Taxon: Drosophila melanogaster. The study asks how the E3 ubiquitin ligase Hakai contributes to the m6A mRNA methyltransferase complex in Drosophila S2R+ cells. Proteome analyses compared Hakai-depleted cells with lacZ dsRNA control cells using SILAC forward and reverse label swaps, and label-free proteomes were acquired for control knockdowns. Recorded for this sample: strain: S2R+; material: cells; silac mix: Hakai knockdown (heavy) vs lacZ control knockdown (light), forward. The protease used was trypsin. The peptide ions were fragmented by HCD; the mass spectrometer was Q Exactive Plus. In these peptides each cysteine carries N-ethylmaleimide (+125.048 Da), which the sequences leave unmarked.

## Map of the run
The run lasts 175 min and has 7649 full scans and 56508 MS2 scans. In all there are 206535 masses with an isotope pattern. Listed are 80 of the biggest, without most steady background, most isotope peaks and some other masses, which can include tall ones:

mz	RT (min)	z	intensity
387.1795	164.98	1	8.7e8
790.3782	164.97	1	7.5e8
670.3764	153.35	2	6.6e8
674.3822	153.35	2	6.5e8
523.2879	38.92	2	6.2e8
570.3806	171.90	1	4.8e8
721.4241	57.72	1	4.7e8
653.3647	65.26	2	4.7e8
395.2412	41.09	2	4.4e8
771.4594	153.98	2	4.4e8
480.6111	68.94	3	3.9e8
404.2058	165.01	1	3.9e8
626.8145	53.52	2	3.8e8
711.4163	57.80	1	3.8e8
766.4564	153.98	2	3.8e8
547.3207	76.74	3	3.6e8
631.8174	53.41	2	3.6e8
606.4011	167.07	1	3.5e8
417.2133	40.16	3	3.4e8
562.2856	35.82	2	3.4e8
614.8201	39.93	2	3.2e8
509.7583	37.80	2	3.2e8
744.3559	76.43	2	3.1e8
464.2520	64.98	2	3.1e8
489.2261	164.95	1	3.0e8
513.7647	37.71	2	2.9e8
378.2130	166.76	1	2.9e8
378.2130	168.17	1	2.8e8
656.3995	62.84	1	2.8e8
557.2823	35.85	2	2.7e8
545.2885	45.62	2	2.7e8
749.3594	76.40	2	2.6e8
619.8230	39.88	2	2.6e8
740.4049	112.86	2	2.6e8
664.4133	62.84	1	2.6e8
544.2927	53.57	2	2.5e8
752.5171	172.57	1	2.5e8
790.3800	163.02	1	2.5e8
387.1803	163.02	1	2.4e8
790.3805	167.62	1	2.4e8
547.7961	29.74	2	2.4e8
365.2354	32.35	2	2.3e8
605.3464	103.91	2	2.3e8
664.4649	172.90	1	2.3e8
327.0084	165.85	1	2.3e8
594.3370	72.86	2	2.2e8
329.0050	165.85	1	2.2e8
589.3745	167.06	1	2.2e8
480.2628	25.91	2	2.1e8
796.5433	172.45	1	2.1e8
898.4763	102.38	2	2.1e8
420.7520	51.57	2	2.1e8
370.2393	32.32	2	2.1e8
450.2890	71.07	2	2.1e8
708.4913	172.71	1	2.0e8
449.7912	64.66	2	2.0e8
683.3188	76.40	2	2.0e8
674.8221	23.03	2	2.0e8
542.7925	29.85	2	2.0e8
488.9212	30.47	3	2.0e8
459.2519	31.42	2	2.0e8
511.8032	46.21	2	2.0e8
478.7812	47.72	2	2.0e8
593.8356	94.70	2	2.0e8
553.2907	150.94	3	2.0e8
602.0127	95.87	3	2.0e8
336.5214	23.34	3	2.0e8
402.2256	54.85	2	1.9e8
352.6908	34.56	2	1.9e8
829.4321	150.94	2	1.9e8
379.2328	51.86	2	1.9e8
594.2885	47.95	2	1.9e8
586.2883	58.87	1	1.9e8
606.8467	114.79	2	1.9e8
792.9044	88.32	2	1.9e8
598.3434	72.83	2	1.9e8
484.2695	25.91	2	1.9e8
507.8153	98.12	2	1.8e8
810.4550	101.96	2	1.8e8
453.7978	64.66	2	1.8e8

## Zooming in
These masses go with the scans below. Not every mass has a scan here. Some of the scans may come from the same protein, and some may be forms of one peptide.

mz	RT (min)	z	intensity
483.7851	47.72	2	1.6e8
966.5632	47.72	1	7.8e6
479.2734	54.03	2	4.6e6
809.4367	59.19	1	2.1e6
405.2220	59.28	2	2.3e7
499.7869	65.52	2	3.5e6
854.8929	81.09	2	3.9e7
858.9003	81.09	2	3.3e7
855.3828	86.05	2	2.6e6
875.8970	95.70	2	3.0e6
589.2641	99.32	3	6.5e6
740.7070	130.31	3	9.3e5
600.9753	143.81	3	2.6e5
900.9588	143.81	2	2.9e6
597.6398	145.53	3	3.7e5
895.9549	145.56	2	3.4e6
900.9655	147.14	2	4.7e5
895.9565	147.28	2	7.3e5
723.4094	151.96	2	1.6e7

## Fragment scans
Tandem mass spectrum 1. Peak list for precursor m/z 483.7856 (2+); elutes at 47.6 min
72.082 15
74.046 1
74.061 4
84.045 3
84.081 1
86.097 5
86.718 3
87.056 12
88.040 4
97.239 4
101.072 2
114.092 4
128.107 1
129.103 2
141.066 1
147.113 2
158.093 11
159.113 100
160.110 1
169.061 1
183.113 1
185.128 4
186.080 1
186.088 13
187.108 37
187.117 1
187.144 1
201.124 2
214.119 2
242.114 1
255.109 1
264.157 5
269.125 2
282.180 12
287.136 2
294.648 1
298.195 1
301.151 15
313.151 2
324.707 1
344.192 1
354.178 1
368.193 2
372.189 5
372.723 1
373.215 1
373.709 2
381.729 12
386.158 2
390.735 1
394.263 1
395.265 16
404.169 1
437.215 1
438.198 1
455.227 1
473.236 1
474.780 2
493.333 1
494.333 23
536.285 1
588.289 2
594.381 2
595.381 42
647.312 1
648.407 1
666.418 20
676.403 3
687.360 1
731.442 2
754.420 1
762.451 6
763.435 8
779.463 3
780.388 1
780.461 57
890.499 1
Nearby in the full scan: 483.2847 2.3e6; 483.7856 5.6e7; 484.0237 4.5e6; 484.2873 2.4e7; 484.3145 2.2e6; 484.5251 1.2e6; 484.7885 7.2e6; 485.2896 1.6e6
Putative peptide: SVNATVLPR[Label:13C(6)15N(4)], probability 99%
Source protein: T-complex protein 1 subunit theta (CCT8, Q7K3J0)
Ions assigned: 185.128 y_1, 282.180 y_2, 395.265 y_3, 494.333 y_4, 595.381 y_5, 298.195 y_5^2+, 666.418 y_6, 780.461 y_7, 390.735 y_7^2+, 187.108 b_2, 301.151 b_3, 372.189 b_4, 473.236 b_5, 648.407 y_6-H2O, 324.707 y_6-H2O^2+, 762.451 y_7-H2O, 763.435 y_7-NH3, 381.729 y_7-H2O^2+, 354.178 b_4-H2O, 455.227 b_5-H2O, 159.113 a_2, 344.192 a_4, 474.780 prec-H2O^2+, 158.093 int NA-CO, 183.113 int TV-H2O, 186.088 int NA, 201.124 int TV, 214.119 int VN, 269.125 int NAT-H2O, 287.136 int NAT, 72.082 imm. V, 74.061 imm. T, 86.097 imm. L/I, 87.056 imm. N

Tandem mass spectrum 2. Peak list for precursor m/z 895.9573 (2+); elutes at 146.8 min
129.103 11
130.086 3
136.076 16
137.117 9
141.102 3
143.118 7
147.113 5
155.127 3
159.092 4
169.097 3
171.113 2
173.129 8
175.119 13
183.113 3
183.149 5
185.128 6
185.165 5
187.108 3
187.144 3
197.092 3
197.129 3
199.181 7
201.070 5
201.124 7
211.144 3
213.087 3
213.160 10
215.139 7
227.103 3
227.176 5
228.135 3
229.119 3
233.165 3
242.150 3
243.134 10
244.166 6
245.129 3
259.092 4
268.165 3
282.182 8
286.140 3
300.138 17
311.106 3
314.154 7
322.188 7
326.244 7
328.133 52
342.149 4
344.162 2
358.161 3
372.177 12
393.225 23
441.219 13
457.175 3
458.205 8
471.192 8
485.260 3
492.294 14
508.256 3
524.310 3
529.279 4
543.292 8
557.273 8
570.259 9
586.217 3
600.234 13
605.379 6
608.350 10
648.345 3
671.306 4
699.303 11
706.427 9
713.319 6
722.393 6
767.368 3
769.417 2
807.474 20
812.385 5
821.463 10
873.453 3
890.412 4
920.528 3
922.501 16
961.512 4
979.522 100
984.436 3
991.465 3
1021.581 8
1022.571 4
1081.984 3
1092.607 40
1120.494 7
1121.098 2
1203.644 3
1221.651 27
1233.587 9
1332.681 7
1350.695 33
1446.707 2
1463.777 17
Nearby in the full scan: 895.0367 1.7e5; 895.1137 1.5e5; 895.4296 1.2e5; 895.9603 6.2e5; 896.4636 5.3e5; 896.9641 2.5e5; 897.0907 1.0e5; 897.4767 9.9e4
Putative peptide: VCIEELGDTTIVAFR, probability 99%
Source protein: T-complex protein 1 subunit theta (CCT8, Q7K3J0)
Ions assigned: 175.119 y_1, 322.188 y_2, 393.225 y_3, 492.294 y_4, 605.379 y_5, 706.427 y_6, 807.474 y_7, 922.501 y_8, 979.522 y_9, 1092.607 y_10, 1221.651 y_11, 1350.695 y_12, 1463.777 y_13, 328.133 b_2, 441.219 b_3, 570.259 b_4, 699.303 b_5, 812.385 b_6, 984.436 b_8, 961.512 y_9-H2O, 1203.644 y_11-H2O, 1332.681 y_12-H2O, 300.138 a_2, 671.306 a_5, 143.118 int LG-CO, 171.113 int LG, 185.165 int IV-CO, 187.144 int TI-CO, 197.129 int TI-H2O, 213.160 int IV, 215.139 int TI, 243.134 int IE, 259.092 int EE, 286.140 int LGD, 314.154 int CI-CO, 342.149 int CI, 372.177 int IEE, 471.192 int CIE, 485.260 int IEEL, 600.234 int CIEE

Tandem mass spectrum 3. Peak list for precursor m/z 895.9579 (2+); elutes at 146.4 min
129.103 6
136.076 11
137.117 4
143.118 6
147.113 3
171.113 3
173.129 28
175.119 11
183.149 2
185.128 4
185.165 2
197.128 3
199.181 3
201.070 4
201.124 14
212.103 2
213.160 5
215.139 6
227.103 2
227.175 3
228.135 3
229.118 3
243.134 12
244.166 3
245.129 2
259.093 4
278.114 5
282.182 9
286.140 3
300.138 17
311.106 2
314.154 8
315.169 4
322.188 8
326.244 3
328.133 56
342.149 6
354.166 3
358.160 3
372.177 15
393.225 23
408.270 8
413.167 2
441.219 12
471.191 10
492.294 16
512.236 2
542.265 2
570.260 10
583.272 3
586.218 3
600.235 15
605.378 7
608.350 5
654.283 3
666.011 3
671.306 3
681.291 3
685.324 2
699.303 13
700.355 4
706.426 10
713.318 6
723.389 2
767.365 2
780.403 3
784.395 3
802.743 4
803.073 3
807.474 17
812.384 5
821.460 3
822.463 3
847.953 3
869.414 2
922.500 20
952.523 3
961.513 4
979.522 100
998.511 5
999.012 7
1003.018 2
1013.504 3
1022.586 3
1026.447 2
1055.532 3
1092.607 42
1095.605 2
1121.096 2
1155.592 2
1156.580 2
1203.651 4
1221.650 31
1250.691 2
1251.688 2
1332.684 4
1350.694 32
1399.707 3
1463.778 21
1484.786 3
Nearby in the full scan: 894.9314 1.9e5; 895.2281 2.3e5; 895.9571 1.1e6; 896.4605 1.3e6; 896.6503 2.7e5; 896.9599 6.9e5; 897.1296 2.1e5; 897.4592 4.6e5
Same precursor as scan 2 and at about the same time. Shared peaks include scan 2's y_6, y_7, y_8, y_9, y_10, y_11, y_12 and y_13.
Putative peptide: VCIEELGDTTIVAFR, probability 99%
Source protein: T-complex protein 1 subunit theta (CCT8, Q7K3J0)
Ions assigned: 175.119 y_1, 322.188 y_2, 393.225 y_3, 492.294 y_4, 605.378 y_5, 706.426 y_6, 807.474 y_7, 922.500 y_8, 979.522 y_9, 1092.607 y_10, 1221.650 y_11, 1350.694 y_12, 1463.778 y_13, 328.133 b_2, 441.219 b_3, 570.260 b_4, 699.303 b_5, 812.384 b_6, 869.414 b_7, 961.513 y_9-H2O, 1332.684 y_12-H2O, 723.389 y_13-H2O^2+, 681.291 b_5-H2O, 300.138 a_2, 542.265 a_4, 671.306 a_5, 784.395 a_6, 143.118 int LG-CO, 171.113 int LG, 185.165 int IV-CO, 197.128 int TI-H2O, 213.160 int IV, 215.139 int TI, 243.134 int IE, 259.093 int EE, 286.140 int LGD, 314.154 int CI-CO, 342.149 int CI, 354.166 int IEE-H2O, 372.177 int IEE, 471.191 int CIE, 600.235 int CIEE

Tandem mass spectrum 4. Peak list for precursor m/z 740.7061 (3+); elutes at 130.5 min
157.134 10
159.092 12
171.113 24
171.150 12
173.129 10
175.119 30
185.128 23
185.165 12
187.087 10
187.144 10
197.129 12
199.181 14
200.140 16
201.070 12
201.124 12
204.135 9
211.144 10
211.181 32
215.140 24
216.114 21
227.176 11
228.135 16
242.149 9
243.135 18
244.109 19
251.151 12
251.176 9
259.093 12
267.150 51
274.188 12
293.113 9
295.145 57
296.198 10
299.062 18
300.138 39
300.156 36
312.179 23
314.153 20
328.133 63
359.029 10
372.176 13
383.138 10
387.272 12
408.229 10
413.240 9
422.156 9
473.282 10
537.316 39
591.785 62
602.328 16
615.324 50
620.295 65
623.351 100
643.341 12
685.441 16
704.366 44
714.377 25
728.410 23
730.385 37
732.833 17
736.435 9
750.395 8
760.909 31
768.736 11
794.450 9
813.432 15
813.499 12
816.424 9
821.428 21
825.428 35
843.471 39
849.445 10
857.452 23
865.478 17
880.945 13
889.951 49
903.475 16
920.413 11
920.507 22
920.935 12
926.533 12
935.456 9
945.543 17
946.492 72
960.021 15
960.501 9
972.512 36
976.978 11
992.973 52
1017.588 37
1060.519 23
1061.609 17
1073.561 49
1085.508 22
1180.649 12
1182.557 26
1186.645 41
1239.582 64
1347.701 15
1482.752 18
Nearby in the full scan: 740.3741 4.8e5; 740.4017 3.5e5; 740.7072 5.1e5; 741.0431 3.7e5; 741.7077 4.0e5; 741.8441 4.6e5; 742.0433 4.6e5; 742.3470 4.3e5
Putative peptide: VCIEELGDTTIVAFRNEGK with an M+1 precursor, probability 99%
Source protein: T-complex protein 1 subunit theta (CCT8, Q7K3J0)
Ions assigned: 204.135 y_2, 750.395 y_6, 821.428 y_7, 704.366 y_13^2+, 760.909 y_14^2+, 825.428 y_15^2+, 889.951 y_16^2+, 946.492 y_17^2+, 1060.519 y_18^2+, 328.133 b_2, 903.475 y_8-NH3, 816.424 y_15-H2O^2+, 880.945 y_16-H2O^2+, 935.456 b_16-NH3^2+, 300.138 a_2, 300.156 int ELG, 372.176 int IEE

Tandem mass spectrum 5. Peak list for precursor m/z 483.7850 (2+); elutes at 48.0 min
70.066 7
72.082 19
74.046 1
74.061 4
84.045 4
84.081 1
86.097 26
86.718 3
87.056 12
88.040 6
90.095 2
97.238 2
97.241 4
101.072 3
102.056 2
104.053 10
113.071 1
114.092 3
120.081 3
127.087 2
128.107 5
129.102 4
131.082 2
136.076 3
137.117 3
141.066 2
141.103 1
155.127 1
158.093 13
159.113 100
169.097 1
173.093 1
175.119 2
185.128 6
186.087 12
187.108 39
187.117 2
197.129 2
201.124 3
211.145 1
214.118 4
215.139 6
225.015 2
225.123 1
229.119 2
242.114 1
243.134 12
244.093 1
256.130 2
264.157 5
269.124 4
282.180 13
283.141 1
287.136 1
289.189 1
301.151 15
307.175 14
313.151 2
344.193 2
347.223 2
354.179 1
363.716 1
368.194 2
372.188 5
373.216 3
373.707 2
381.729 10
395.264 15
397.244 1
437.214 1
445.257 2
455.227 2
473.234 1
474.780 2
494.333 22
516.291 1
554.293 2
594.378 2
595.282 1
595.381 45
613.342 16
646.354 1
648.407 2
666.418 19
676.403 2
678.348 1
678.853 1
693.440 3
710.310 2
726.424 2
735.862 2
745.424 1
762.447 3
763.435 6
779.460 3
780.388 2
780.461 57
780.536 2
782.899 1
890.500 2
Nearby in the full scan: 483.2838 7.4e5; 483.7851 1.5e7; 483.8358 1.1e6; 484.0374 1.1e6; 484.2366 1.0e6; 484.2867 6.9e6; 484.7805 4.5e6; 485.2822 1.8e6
The same precursor as scan 1 and at about the same time. Shared peaks include scan 1's b_5, y_1, y_2, y_3, y_4, y_5, y_6 and y_7.
Putative peptide: SVNATVLPR[Label:13C(6)15N(4)], probability 99%
Source protein: T-complex protein 1 subunit theta (CCT8, Q7K3J0)
Ions assigned: 185.128 y_1, 282.180 y_2, 395.264 y_3, 494.333 y_4, 595.381 y_5, 666.418 y_6, 780.461 y_7, 187.108 b_2, 301.151 b_3, 372.188 b_4, 473.234 b_5, 289.189 y_5-H2O^2+, 648.407 y_6-H2O, 762.447 y_7-H2O, 763.435 y_7-NH3, 381.729 y_7-H2O^2+, 169.097 b_2-H2O, 283.141 b_3-H2O, 354.179 b_4-H2O, 455.227 b_5-H2O, 554.293 b_6-H2O, 159.113 a_2, 344.193 a_4, 474.780 prec-H2O^2+, 158.093 int NA-CO, 173.093 int AT, 186.087 int NA, 201.124 int TV, 211.145 int LP, 214.118 int VN, 269.124 int NAT-H2O, 287.136 int NAT, 70.066 imm. P, 72.082 imm. V, 74.061 imm. T, 86.097 imm. L/I, 87.056 imm. N

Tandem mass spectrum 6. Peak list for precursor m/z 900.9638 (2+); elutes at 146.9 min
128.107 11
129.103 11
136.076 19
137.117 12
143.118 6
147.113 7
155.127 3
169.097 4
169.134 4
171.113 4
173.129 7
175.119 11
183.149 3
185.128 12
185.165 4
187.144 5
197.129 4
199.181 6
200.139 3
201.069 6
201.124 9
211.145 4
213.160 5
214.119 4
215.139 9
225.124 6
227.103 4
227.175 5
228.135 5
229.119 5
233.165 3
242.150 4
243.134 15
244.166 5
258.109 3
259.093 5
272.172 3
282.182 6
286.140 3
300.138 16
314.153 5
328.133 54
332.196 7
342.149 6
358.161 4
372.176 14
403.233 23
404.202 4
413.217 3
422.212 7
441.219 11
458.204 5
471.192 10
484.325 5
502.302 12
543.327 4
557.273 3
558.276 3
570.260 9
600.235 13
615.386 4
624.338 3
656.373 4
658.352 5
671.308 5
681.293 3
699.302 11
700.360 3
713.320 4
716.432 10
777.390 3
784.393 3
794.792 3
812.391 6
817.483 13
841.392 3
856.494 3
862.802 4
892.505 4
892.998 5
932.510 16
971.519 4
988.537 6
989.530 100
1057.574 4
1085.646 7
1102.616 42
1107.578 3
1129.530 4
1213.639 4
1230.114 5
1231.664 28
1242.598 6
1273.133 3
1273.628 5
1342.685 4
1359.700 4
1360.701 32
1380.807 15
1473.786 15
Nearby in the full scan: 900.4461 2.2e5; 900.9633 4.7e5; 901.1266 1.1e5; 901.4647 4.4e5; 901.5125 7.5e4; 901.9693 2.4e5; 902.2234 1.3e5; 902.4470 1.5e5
Against scan 3, the neutral mass is about 10.01 Da heavier. Shared peaks include scan 3's b_2, b_3, b_4, b_5 and b_6. Moved by the same mass: that scan's y_1 to 185.128, y_2 to 332.196, y_3 to 403.233, y_4 to 502.302, y_5 to 615.386.
Putative peptide: VCIEELGDTTIVAFR[Label:13C(6)15N(4)], probability 99%
Source protein: T-complex protein 1 subunit theta (CCT8, Q7K3J0)
Ions assigned: 185.128 y_1, 332.196 y_2, 403.233 y_3, 502.302 y_4, 615.386 y_5, 716.432 y_6, 817.483 y_7, 932.510 y_8, 989.530 y_9, 1102.616 y_10, 1231.664 y_11, 1360.701 y_12, 1473.786 y_13, 328.133 b_2, 441.219 b_3, 570.260 b_4, 699.302 b_5, 812.391 b_6, 971.519 y_9-H2O, 1213.639 y_11-H2O, 1342.685 y_12-H2O, 681.293 b_5-H2O, 300.138 a_2, 671.308 a_5, 784.393 a_6, 143.118 int LG-CO, 171.113 int LG, 185.165 int IV-CO, 187.144 int TI-CO, 197.129 int TI-H2O, 213.160 int IV, 215.139 int TI, 225.124 int IE-H2O, 243.134 int IE, 259.093 int EE, 286.140 int LGD, 314.153 int CI-CO, 342.149 int CI, 372.176 int IEE, 471.192 int CIE, 600.235 int CIEE

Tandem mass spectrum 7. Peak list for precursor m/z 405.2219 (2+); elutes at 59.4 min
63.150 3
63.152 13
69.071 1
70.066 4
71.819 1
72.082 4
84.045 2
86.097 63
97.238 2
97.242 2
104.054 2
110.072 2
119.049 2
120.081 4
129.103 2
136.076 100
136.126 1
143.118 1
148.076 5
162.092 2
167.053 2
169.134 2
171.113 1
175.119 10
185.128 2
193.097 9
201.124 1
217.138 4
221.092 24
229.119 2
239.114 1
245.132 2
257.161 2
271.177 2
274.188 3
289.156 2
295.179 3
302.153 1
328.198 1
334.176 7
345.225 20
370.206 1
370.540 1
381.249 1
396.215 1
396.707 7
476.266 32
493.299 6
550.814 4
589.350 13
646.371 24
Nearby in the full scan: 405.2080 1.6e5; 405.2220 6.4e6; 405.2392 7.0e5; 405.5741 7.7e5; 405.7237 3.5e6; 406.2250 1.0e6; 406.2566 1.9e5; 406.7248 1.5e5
Putative peptide: YGLMAVR, probability 99%
Source protein: T-complex protein 1 subunit theta (CCT8, Q7K3J0)
Ions assigned: 175.119 y_1, 274.188 y_2, 345.225 y_3, 476.266 y_4, 589.350 y_5, 295.179 y_5^2+, 646.371 y_6, 221.092 b_2, 334.176 b_3, 257.161 y_2-NH3, 328.198 y_3-NH3, 193.097 a_2, 396.215 prec-H2O^2+, 396.707 prec-NH3^2+, 143.118 int GL-CO, 171.113 int GL, 217.138 int LM-CO, 245.132 int LM, 302.153 int GLM, 72.082 imm. V, 86.097 imm. L/I, 104.054 imm. M, 136.076 imm. Y

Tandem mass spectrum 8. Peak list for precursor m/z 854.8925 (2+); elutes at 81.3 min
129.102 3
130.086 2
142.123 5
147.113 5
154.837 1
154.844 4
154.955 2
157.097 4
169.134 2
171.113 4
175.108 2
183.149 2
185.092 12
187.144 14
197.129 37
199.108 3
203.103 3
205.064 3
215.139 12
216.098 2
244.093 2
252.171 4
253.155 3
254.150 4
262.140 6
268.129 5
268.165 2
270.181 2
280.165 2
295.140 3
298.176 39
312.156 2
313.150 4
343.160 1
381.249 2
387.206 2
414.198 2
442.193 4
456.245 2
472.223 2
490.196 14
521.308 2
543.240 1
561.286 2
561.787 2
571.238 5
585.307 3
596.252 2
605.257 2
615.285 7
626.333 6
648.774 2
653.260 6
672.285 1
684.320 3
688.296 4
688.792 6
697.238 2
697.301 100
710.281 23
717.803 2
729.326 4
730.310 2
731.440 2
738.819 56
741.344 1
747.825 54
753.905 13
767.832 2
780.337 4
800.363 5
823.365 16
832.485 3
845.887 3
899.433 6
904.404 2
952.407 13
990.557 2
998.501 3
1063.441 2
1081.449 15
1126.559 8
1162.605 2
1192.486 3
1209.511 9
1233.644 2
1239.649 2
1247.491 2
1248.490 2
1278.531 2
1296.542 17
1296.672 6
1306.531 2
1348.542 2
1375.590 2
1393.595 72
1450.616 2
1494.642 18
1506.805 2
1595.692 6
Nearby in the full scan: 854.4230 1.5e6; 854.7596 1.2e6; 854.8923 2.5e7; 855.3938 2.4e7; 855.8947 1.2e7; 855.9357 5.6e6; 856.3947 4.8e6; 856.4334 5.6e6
Putative peptide: ITTPSQEELGYCDK, probability 99%
Source protein: T-complex protein 1 subunit theta (CCT8, Q7K3J0)
Ions assigned: 147.113 y_1, 262.140 y_2, 490.196 y_3, 653.260 y_4, 710.281 y_5, 823.365 y_6, 952.407 y_7, 1081.449 y_8, 1209.511 y_9, 605.257 y_9^2+, 1296.542 y_10, 648.774 y_10^2+, 1393.595 y_11, 697.301 y_11^2+, 1494.642 y_12, 747.825 y_12^2+, 1595.692 y_13, 215.139 b_2, 129.102 y_1-H2O, 130.086 y_1-NH3, 1063.441 y_8-H2O, 1192.486 y_9-NH3, 596.252 y_9-H2O^2+, 1278.531 y_10-H2O, 1375.590 y_11-H2O, 688.296 y_11-H2O^2+, 688.792 y_11-NH3^2+, 738.819 y_12-H2O^2+, 197.129 b_2-H2O, 298.176 b_3-H2O, 187.144 a_2, 845.887 prec-H2O^2+, 157.097 int PS-CO, 171.113 int LG, 175.108 int TT-CO, 185.092 int PS, 199.108 int TP, 203.103 int TT, 216.098 int SQ, 295.140 int PSQ-H2O, 313.150 int PSQ, 414.198 int TPSQ, 442.193 int PSQE, 571.238 int PSQEE, 684.320 int PSQEEL

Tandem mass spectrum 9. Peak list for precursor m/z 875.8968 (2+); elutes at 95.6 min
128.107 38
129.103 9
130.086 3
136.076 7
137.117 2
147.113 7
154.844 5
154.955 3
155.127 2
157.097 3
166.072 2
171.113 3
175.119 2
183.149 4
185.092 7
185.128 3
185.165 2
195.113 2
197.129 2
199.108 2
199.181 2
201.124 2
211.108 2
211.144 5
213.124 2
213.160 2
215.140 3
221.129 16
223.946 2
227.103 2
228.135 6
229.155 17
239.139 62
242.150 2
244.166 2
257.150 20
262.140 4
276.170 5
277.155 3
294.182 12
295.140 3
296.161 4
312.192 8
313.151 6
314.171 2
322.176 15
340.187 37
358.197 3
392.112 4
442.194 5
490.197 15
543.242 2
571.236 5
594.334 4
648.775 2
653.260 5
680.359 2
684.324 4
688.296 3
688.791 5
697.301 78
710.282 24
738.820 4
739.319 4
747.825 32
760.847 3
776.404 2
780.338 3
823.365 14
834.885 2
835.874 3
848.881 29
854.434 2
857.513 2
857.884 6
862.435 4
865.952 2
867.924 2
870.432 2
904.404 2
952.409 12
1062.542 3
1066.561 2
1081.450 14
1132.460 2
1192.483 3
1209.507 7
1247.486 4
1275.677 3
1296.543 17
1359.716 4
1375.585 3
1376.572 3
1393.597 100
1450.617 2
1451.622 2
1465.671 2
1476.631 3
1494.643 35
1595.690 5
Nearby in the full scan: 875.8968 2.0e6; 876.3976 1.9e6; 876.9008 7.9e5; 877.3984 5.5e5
Compared with scan 8, this peptide measures about 42.01 Da heavier. Recurring here: scan 8's y_9, y_10, y_10^2+, y_11, y_11^2+, y_12, y_12^2+ and y_13. Shifted by that mass: scan 8's b_2 to 257.150.
Putative peptide: [Acetyl]-ITTPSQEELGYCDK, probability 85%
Source protein: T-complex protein 1 subunit theta (CCT8, Q7K3J0)
Ions assigned: 147.113 y_1, 262.140 y_2, 490.197 y_3, 653.260 y_4, 710.282 y_5, 823.365 y_6, 952.409 y_7, 1081.450 y_8, 1209.507 y_9, 1296.543 y_10, 648.775 y_10^2+, 1393.597 y_11, 697.301 y_11^2+, 1494.643 y_12, 747.825 y_12^2+, 1595.690 y_13, 257.150 b_2, 358.197 b_3, 129.103 y_1-H2O, 130.086 y_1-NH3, 1192.483 y_9-NH3, 1375.585 y_11-H2O, 1376.572 y_11-NH3, 688.296 y_11-H2O^2+, 688.791 y_11-NH3^2+, 1476.631 y_12-H2O, 738.820 y_12-H2O^2+, 739.319 y_12-NH3^2+, 239.139 b_2-H2O, 340.187 b_3-H2O, 128.107 a_1, 229.155 a_2, 157.097 int PS-CO, 171.113 int LG, 185.092 int PS, 199.108 int TP, 295.140 int PSQ-H2O, 313.151 int PSQ, 442.194 int PSQE, 571.236 int PSQEE, 684.324 int PSQEEL, 136.076 imm. Y

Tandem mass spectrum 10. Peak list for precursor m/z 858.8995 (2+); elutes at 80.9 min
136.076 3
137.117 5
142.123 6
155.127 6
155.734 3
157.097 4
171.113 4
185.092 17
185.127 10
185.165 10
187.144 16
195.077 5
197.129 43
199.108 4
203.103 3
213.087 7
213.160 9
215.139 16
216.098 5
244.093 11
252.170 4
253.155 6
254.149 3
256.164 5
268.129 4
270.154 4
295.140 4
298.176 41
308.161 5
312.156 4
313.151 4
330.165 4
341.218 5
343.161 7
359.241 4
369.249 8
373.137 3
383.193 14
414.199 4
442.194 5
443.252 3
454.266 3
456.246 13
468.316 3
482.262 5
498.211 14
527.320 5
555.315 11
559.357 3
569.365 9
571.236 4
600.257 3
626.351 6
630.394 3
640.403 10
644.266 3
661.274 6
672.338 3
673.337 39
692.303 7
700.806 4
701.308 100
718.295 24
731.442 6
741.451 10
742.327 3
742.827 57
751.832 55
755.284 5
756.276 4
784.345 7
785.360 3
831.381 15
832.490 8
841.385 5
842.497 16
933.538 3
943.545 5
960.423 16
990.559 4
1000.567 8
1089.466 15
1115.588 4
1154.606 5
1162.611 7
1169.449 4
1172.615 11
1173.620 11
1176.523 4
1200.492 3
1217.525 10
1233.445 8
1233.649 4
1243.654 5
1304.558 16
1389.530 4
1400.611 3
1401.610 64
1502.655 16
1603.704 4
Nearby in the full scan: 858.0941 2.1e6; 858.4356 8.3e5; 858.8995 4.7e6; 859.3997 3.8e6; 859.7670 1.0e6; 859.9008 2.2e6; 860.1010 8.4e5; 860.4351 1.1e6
Compared with scan 8, this peptide measures about 8.01 Da heavier. Shared peaks include that scan's b_2. Shifted by that mass: that scan's y_1 to 155.127, y_2 to 270.154, y_3 to 498.211, y_4 to 661.274, y_5 to 718.295.
Putative peptide: ITTPSQEELGYCDK[Label:13C(6)15N(2)], probability 99%
Source protein: T-complex protein 1 subunit theta (CCT8, Q7K3J0)
Ions assigned: 155.127 y_1, 270.154 y_2, 498.211 y_3, 661.274 y_4, 718.295 y_5, 831.381 y_6, 960.423 y_7, 1089.466 y_8, 1217.525 y_9, 1304.558 y_10, 1401.610 y_11, 701.308 y_11^2+, 1502.655 y_12, 751.832 y_12^2+, 1603.704 y_13, 215.139 b_2, 137.117 y_1-H2O, 1200.492 y_9-NH3, 600.257 y_9-H2O^2+, 644.266 y_10-NH3^2+, 692.303 y_11-H2O^2+, 742.827 y_12-H2O^2+, 197.129 b_2-H2O, 298.176 b_3-H2O, 482.262 b_5-H2O, 187.144 a_2, 157.097 int PS-CO, 171.113 int LG, 185.092 int PS, 199.108 int TP, 203.103 int TT, 216.098 int SQ, 295.140 int PSQ-H2O, 313.151 int PSQ, 414.199 int TPSQ, 442.194 int PSQE, 571.236 int PSQEE, 136.076 imm. Y

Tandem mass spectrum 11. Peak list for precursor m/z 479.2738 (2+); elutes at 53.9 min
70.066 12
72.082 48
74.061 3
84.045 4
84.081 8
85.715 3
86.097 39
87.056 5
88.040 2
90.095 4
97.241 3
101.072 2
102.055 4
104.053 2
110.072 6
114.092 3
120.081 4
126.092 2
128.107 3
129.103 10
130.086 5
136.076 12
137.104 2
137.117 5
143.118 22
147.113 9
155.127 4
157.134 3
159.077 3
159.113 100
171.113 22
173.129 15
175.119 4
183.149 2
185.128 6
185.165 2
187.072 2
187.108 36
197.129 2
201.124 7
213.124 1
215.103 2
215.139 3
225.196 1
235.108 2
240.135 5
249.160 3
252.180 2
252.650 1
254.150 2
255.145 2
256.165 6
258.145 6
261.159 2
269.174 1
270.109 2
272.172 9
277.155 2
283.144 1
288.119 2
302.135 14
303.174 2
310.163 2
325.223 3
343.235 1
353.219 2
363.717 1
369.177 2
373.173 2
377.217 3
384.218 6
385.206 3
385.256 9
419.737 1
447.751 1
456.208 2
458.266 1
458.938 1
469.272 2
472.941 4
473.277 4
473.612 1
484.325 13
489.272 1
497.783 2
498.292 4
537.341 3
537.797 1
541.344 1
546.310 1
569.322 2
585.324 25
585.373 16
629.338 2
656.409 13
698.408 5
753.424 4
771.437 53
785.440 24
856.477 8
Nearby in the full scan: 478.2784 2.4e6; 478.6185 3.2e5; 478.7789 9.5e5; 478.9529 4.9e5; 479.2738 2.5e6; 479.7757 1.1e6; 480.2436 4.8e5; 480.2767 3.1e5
Putative peptide: SVN[Deamidated]ATVLPR, probability 99%
Source protein: T-complex protein 1 subunit theta (CCT8, Q7K3J0)
Ions assigned: 175.119 y_1, 272.172 y_2, 385.256 y_3, 484.325 y_4, 585.373 y_5, 656.409 y_6, 771.437 y_7, 187.108 b_2, 302.135 b_3, 373.173 b_4, 255.145 y_2-NH3, 753.424 y_7-H2O, 377.217 y_7-H2O^2+, 456.208 b_5-H2O, 159.113 a_2, 159.077 int N[Deamidated]A-CO, 173.129 int TV-CO, 187.072 int N[Deamidated]A, 201.124 int TV, 215.103 int VN[Deamidated], 270.109 int N[Deamidated]AT-H2O, 288.119 int N[Deamidated]AT, 70.066 imm. P, 72.082 imm. V, 74.061 imm. T, 86.097 imm. L/I

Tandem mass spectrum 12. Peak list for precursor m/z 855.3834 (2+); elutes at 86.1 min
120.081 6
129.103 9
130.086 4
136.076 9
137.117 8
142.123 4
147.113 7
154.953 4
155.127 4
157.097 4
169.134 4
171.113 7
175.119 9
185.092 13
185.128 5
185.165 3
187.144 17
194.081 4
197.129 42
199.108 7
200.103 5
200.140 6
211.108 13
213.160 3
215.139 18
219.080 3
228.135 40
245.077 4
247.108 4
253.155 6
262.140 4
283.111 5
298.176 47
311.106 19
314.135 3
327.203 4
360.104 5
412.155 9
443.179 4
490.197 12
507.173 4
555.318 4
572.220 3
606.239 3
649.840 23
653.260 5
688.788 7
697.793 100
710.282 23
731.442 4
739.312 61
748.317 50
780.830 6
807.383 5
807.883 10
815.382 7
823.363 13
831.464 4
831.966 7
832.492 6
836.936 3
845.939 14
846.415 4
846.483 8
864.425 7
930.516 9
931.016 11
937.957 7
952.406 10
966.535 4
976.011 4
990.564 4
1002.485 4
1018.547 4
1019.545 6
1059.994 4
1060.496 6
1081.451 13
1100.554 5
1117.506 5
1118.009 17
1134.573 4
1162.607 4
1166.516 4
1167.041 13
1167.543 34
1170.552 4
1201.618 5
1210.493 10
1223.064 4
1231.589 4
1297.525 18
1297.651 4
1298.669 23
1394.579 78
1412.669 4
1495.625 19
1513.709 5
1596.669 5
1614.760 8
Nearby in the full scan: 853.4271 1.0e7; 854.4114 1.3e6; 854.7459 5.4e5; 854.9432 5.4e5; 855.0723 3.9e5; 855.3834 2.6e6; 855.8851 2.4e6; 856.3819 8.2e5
Compared with scan 8, the neutral mass is about 0.98 Da heavier. The peaks in common include scan 8's y_1, y_2, y_3, y_4, y_5, y_6, y_7 and y_8. Shifted by that mass, divided by the ion's charge: that scan's y_9 to 1210.493, y_10 to 1297.525, y_11 to 1394.579, y_11^2+ to 697.793, y_12 to 1495.625.
Putative peptide: ITTPSQ[Deamidated]EELGYCDK, probability 99%
Source protein: T-complex protein 1 subunit theta (CCT8, Q7K3J0)
Ions assigned: 147.113 y_1, 262.140 y_2, 490.197 y_3, 653.260 y_4, 710.282 y_5, 823.363 y_6, 952.406 y_7, 1081.451 y_8, 1210.493 y_9, 1297.525 y_10, 1394.579 y_11, 697.793 y_11^2+, 1495.625 y_12, 748.317 y_12^2+, 1596.669 y_13, 215.139 b_2, 129.103 y_1-H2O, 130.086 y_1-NH3, 688.788 y_11-H2O^2+, 739.312 y_12-H2O^2+, 197.129 b_2-H2O, 298.176 b_3-H2O, 187.144 a_2, 157.097 int PS-CO, 171.113 int LG, 185.092 int PS, 199.108 int TP, 314.135 int PSQ[Deamidated], 443.179 int PSQ[Deamidated]E, 572.220 int PSQ[Deamidated]EE, 136.076 imm. Y

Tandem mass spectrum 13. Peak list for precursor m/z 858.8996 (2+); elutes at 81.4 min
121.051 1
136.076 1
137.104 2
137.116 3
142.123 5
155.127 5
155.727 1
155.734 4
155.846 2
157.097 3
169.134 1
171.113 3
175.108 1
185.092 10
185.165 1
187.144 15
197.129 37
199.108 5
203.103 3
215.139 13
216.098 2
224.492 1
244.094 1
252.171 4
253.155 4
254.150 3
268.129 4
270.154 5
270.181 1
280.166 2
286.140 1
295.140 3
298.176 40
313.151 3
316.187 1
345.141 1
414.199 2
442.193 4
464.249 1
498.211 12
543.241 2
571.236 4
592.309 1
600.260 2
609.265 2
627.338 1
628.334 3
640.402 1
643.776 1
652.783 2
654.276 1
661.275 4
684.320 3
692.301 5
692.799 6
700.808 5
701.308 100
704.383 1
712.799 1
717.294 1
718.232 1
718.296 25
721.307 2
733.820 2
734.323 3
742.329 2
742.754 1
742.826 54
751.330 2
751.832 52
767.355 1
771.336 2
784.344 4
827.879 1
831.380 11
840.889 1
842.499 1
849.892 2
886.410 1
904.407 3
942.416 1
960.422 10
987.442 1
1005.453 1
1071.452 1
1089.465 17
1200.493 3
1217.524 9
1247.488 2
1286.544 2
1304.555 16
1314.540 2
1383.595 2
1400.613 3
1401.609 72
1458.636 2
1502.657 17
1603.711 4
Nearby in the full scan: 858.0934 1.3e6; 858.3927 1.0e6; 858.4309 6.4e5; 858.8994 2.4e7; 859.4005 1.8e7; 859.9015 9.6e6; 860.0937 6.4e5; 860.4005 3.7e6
Same precursor as scan 10 and at about the same time. Shared peaks include that scan's y_8, y_9, y_10, y_11, y_11^2+, y_12, y_12^2+ and y_13.
Putative peptide: ITTPSQEELGYCDK[Label:13C(6)15N(2)], probability 99%
Source protein: T-complex protein 1 subunit theta (CCT8, Q7K3J0)
Ions assigned: 155.127 y_1, 270.154 y_2, 498.211 y_3, 661.275 y_4, 718.296 y_5, 831.380 y_6, 960.422 y_7, 1089.465 y_8, 1217.524 y_9, 609.265 y_9^2+, 1304.555 y_10, 652.783 y_10^2+, 1401.609 y_11, 701.308 y_11^2+, 1502.657 y_12, 751.832 y_12^2+, 1603.711 y_13, 215.139 b_2, 316.187 b_3, 628.334 b_6, 886.410 b_8, 137.116 y_1-H2O, 942.416 y_7-H2O, 1071.452 y_8-H2O, 1200.493 y_9-NH3, 600.260 y_9-H2O^2+, 1286.544 y_10-H2O, 643.776 y_10-H2O^2+, 1383.595 y_11-H2O, 692.301 y_11-H2O^2+, 692.799 y_11-NH3^2+, 742.826 y_12-H2O^2+, 197.129 b_2-H2O, 298.176 b_3-H2O, 187.144 a_2, 849.892 prec-H2O^2+, 157.097 int PS-CO, 171.113 int LG, 175.108 int TT-CO, 185.092 int PS, 199.108 int TP, 203.103 int TT, 216.098 int SQ, 268.129 int TPS-H2O, 286.140 int TPS, 295.140 int PSQ-H2O, 313.151 int PSQ, 345.141 int SQE, 414.199 int TPSQ, 442.193 int PSQE, 571.236 int PSQEE, 684.320 int PSQEEL, 136.076 imm. Y

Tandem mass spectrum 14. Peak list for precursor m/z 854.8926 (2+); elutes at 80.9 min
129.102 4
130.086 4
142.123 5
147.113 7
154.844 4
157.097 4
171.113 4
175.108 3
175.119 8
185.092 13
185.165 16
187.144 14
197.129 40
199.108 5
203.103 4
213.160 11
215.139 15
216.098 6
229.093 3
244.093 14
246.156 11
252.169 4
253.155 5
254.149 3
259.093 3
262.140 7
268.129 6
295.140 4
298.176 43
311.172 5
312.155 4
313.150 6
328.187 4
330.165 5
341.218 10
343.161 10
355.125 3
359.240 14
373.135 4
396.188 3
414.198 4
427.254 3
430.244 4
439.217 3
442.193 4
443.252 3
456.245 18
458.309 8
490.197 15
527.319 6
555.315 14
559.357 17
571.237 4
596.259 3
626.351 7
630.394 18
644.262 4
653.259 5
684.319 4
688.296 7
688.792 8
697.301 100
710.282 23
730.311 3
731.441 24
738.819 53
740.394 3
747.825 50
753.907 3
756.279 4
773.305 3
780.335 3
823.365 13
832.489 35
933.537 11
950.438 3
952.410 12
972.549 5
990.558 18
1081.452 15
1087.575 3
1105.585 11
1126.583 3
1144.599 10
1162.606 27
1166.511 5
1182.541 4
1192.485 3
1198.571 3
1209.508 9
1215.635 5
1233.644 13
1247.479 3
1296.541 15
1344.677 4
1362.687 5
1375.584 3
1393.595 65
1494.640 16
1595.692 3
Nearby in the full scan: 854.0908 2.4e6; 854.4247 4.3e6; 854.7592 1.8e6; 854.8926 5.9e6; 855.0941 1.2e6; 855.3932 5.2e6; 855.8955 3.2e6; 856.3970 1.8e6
The same precursor as scan 8 and at about the same time. The peaks in common include that scan's y_8, y_9, y_10, y_11, y_11^2+, y_12, y_12^2+ and y_13.
Putative peptide: ITTPSQEELGYCDK, probability 99%
Source protein: T-complex protein 1 subunit theta (CCT8, Q7K3J0)
Ions assigned: 147.113 y_1, 262.140 y_2, 490.197 y_3, 653.259 y_4, 710.282 y_5, 823.365 y_6, 952.410 y_7, 1081.452 y_8, 1209.508 y_9, 1296.541 y_10, 1393.595 y_11, 697.301 y_11^2+, 1494.640 y_12, 747.825 y_12^2+, 1595.692 y_13, 215.139 b_2, 129.102 y_1-H2O, 130.086 y_1-NH3, 1192.485 y_9-NH3, 596.259 y_9-H2O^2+, 1375.584 y_11-H2O, 688.296 y_11-H2O^2+, 688.792 y_11-NH3^2+, 738.819 y_12-H2O^2+, 197.129 b_2-H2O, 298.176 b_3-H2O, 187.144 a_2, 157.097 int PS-CO, 171.113 int LG, 175.108 int TT-CO, 185.092 int PS, 199.108 int TP, 203.103 int TT, 216.098 int SQ, 259.093 int EE, 295.140 int PSQ-H2O, 313.150 int PSQ, 414.198 int TPSQ, 442.193 int PSQE, 571.237 int PSQEE, 684.319 int PSQEEL

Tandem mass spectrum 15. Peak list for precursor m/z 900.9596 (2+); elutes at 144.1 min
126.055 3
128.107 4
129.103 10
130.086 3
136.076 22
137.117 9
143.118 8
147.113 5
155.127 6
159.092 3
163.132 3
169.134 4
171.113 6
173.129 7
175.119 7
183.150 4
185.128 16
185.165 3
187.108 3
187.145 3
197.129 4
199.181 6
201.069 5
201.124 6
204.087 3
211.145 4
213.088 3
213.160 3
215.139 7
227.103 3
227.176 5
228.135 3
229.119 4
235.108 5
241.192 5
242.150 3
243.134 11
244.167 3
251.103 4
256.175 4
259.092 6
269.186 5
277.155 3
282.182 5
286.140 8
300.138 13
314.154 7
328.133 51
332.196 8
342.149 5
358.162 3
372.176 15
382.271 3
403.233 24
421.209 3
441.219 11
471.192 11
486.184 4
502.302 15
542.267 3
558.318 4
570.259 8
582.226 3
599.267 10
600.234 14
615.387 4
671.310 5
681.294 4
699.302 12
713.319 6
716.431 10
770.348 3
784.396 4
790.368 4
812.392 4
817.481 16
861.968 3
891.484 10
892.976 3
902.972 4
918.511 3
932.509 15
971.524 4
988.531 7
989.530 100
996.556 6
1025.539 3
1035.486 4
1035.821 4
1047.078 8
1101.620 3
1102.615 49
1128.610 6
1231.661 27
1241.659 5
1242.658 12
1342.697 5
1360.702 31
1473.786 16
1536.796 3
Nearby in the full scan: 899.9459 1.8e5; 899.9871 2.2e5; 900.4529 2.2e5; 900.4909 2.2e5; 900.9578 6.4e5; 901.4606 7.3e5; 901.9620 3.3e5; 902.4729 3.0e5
The same precursor as scan 6, but 3 min earlier. Shared peaks include that scan's y_6, y_7, y_8, y_9, y_10, y_11, y_12 and y_13.
Putative peptide: VCIEELGDTTIVAFR[Label:13C(6)15N(4)], probability 99%
Source protein: T-complex protein 1 subunit theta (CCT8, Q7K3J0)
Ions assigned: 185.128 y_1, 332.196 y_2, 403.233 y_3, 502.302 y_4, 615.387 y_5, 716.431 y_6, 817.481 y_7, 932.509 y_8, 989.530 y_9, 1102.615 y_10, 1231.661 y_11, 1360.702 y_12, 1473.786 y_13, 328.133 b_2, 441.219 b_3, 570.259 b_4, 699.302 b_5, 812.392 b_6, 971.524 y_9-H2O, 1342.697 y_12-H2O, 681.294 b_5-H2O, 300.138 a_2, 542.267 a_4, 671.310 a_5, 784.396 a_6, 143.118 int LG-CO, 171.113 int LG, 185.165 int IV-CO, 187.145 int TI-CO, 197.129 int TI-H2O, 213.160 int IV, 215.139 int TI, 243.134 int IE, 259.092 int EE, 286.140 int LGD, 314.154 int CI-CO, 342.149 int CI, 372.176 int IEE, 471.192 int CIE, 600.234 int CIEE

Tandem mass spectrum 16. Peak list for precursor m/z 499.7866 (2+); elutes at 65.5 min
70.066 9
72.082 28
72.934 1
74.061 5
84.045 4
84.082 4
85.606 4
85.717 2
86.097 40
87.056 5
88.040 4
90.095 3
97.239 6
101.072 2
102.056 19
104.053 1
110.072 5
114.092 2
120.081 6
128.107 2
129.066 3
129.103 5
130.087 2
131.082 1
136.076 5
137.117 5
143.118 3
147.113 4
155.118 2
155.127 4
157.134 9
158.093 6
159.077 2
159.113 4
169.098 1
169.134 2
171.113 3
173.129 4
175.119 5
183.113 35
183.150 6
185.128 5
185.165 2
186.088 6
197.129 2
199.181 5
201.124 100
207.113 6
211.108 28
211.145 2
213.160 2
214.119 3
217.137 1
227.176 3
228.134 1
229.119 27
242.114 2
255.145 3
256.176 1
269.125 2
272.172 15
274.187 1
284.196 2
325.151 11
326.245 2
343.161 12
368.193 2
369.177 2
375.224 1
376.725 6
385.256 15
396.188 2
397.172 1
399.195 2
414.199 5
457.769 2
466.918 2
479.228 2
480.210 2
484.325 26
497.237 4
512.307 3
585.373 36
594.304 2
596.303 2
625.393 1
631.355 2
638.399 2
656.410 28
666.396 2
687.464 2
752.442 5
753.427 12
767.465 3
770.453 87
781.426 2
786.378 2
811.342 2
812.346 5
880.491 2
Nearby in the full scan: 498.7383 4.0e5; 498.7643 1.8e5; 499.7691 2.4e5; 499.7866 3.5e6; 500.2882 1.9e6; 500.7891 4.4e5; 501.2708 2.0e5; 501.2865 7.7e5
Compared with scan 11, the neutral mass is about 41.03 Da heavier. Recurring here: that scan's y_1, y_2, y_3, y_4, y_5 and y_6. Shifted by that mass: scan 11's b_3 to 343.161, b_4 to 414.199.
Putative peptide: [Acetyl]-SVNATVLPR, probability 65%
Source protein: T-complex protein 1 subunit theta (CCT8, Q7K3J0), if the peptide is right
Ions assigned: 175.119 y_1, 272.172 y_2, 385.256 y_3, 484.325 y_4, 585.373 y_5, 656.410 y_6, 770.453 y_7, 229.119 b_2, 343.161 b_3, 414.199 b_4, 158.093 y_1-NH3, 255.145 y_2-NH3, 638.399 y_6-H2O, 752.442 y_7-H2O, 753.427 y_7-NH3, 376.725 y_7-H2O^2+, 211.108 b_2-H2O, 325.151 b_3-H2O, 396.188 b_4-H2O, 397.172 b_4-NH3, 497.237 b_5-H2O, 596.303 b_6-H2O, 102.056 a_1, 201.124 a_2, 183.150 int LP-CO, 185.165 int VL-CO, 186.088 int NA, 211.145 int LP, 213.160 int VL, 214.119 int VN, 70.066 imm. P, 72.082 imm. V, 74.061 imm. T, 86.097 imm. L/I, 87.056 imm. N

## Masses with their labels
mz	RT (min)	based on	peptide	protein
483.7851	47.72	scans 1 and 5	SVNATVLPR[Label:13C(6)15N(4)]	CCT8
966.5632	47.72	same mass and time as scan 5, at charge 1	SVNATVLPR[Label:13C(6)15N(4)]	CCT8
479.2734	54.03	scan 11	SVN[Deamidated]ATVLPR	CCT8
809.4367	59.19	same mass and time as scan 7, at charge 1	YGLMAVR	CCT8
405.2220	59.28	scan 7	YGLMAVR	CCT8
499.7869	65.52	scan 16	[Acetyl]-SVNATVLPR (uncertain)	CCT8, if the peptide is right
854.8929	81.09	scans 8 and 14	ITTPSQEELGYCDK	CCT8
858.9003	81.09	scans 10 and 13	ITTPSQEELGYCDK[Label:13C(6)15N(2)]	CCT8
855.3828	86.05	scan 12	ITTPSQ[Deamidated]EELGYCDK	CCT8
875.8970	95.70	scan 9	[Acetyl]-ITTPSQEELGYCDK	CCT8
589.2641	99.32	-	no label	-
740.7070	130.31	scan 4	VCIEELGDTTIVAFRNEGK with an M+1 precursor	CCT8
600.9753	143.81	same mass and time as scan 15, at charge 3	VCIEELGDTTIVAFR[Label:13C(6)15N(4)]	CCT8
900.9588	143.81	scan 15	VCIEELGDTTIVAFR[Label:13C(6)15N(4)]	CCT8
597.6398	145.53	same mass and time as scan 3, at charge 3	VCIEELGDTTIVAFR	CCT8
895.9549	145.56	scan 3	VCIEELGDTTIVAFR	CCT8
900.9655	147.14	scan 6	VCIEELGDTTIVAFR[Label:13C(6)15N(4)]	CCT8
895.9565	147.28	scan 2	VCIEELGDTTIVAFR	CCT8
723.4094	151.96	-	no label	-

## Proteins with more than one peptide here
- Scans 1, 2, 3, 4, 5, 6, 7, 8, 9, 10, 11, 12, 13, 14 and 15: 5 peptides of T-complex protein 1 subunit theta (CCT8, Q7K3J0). These scans cover residues 308-314 and 327-368 of its 546 residues. Scan 16 may belong here too.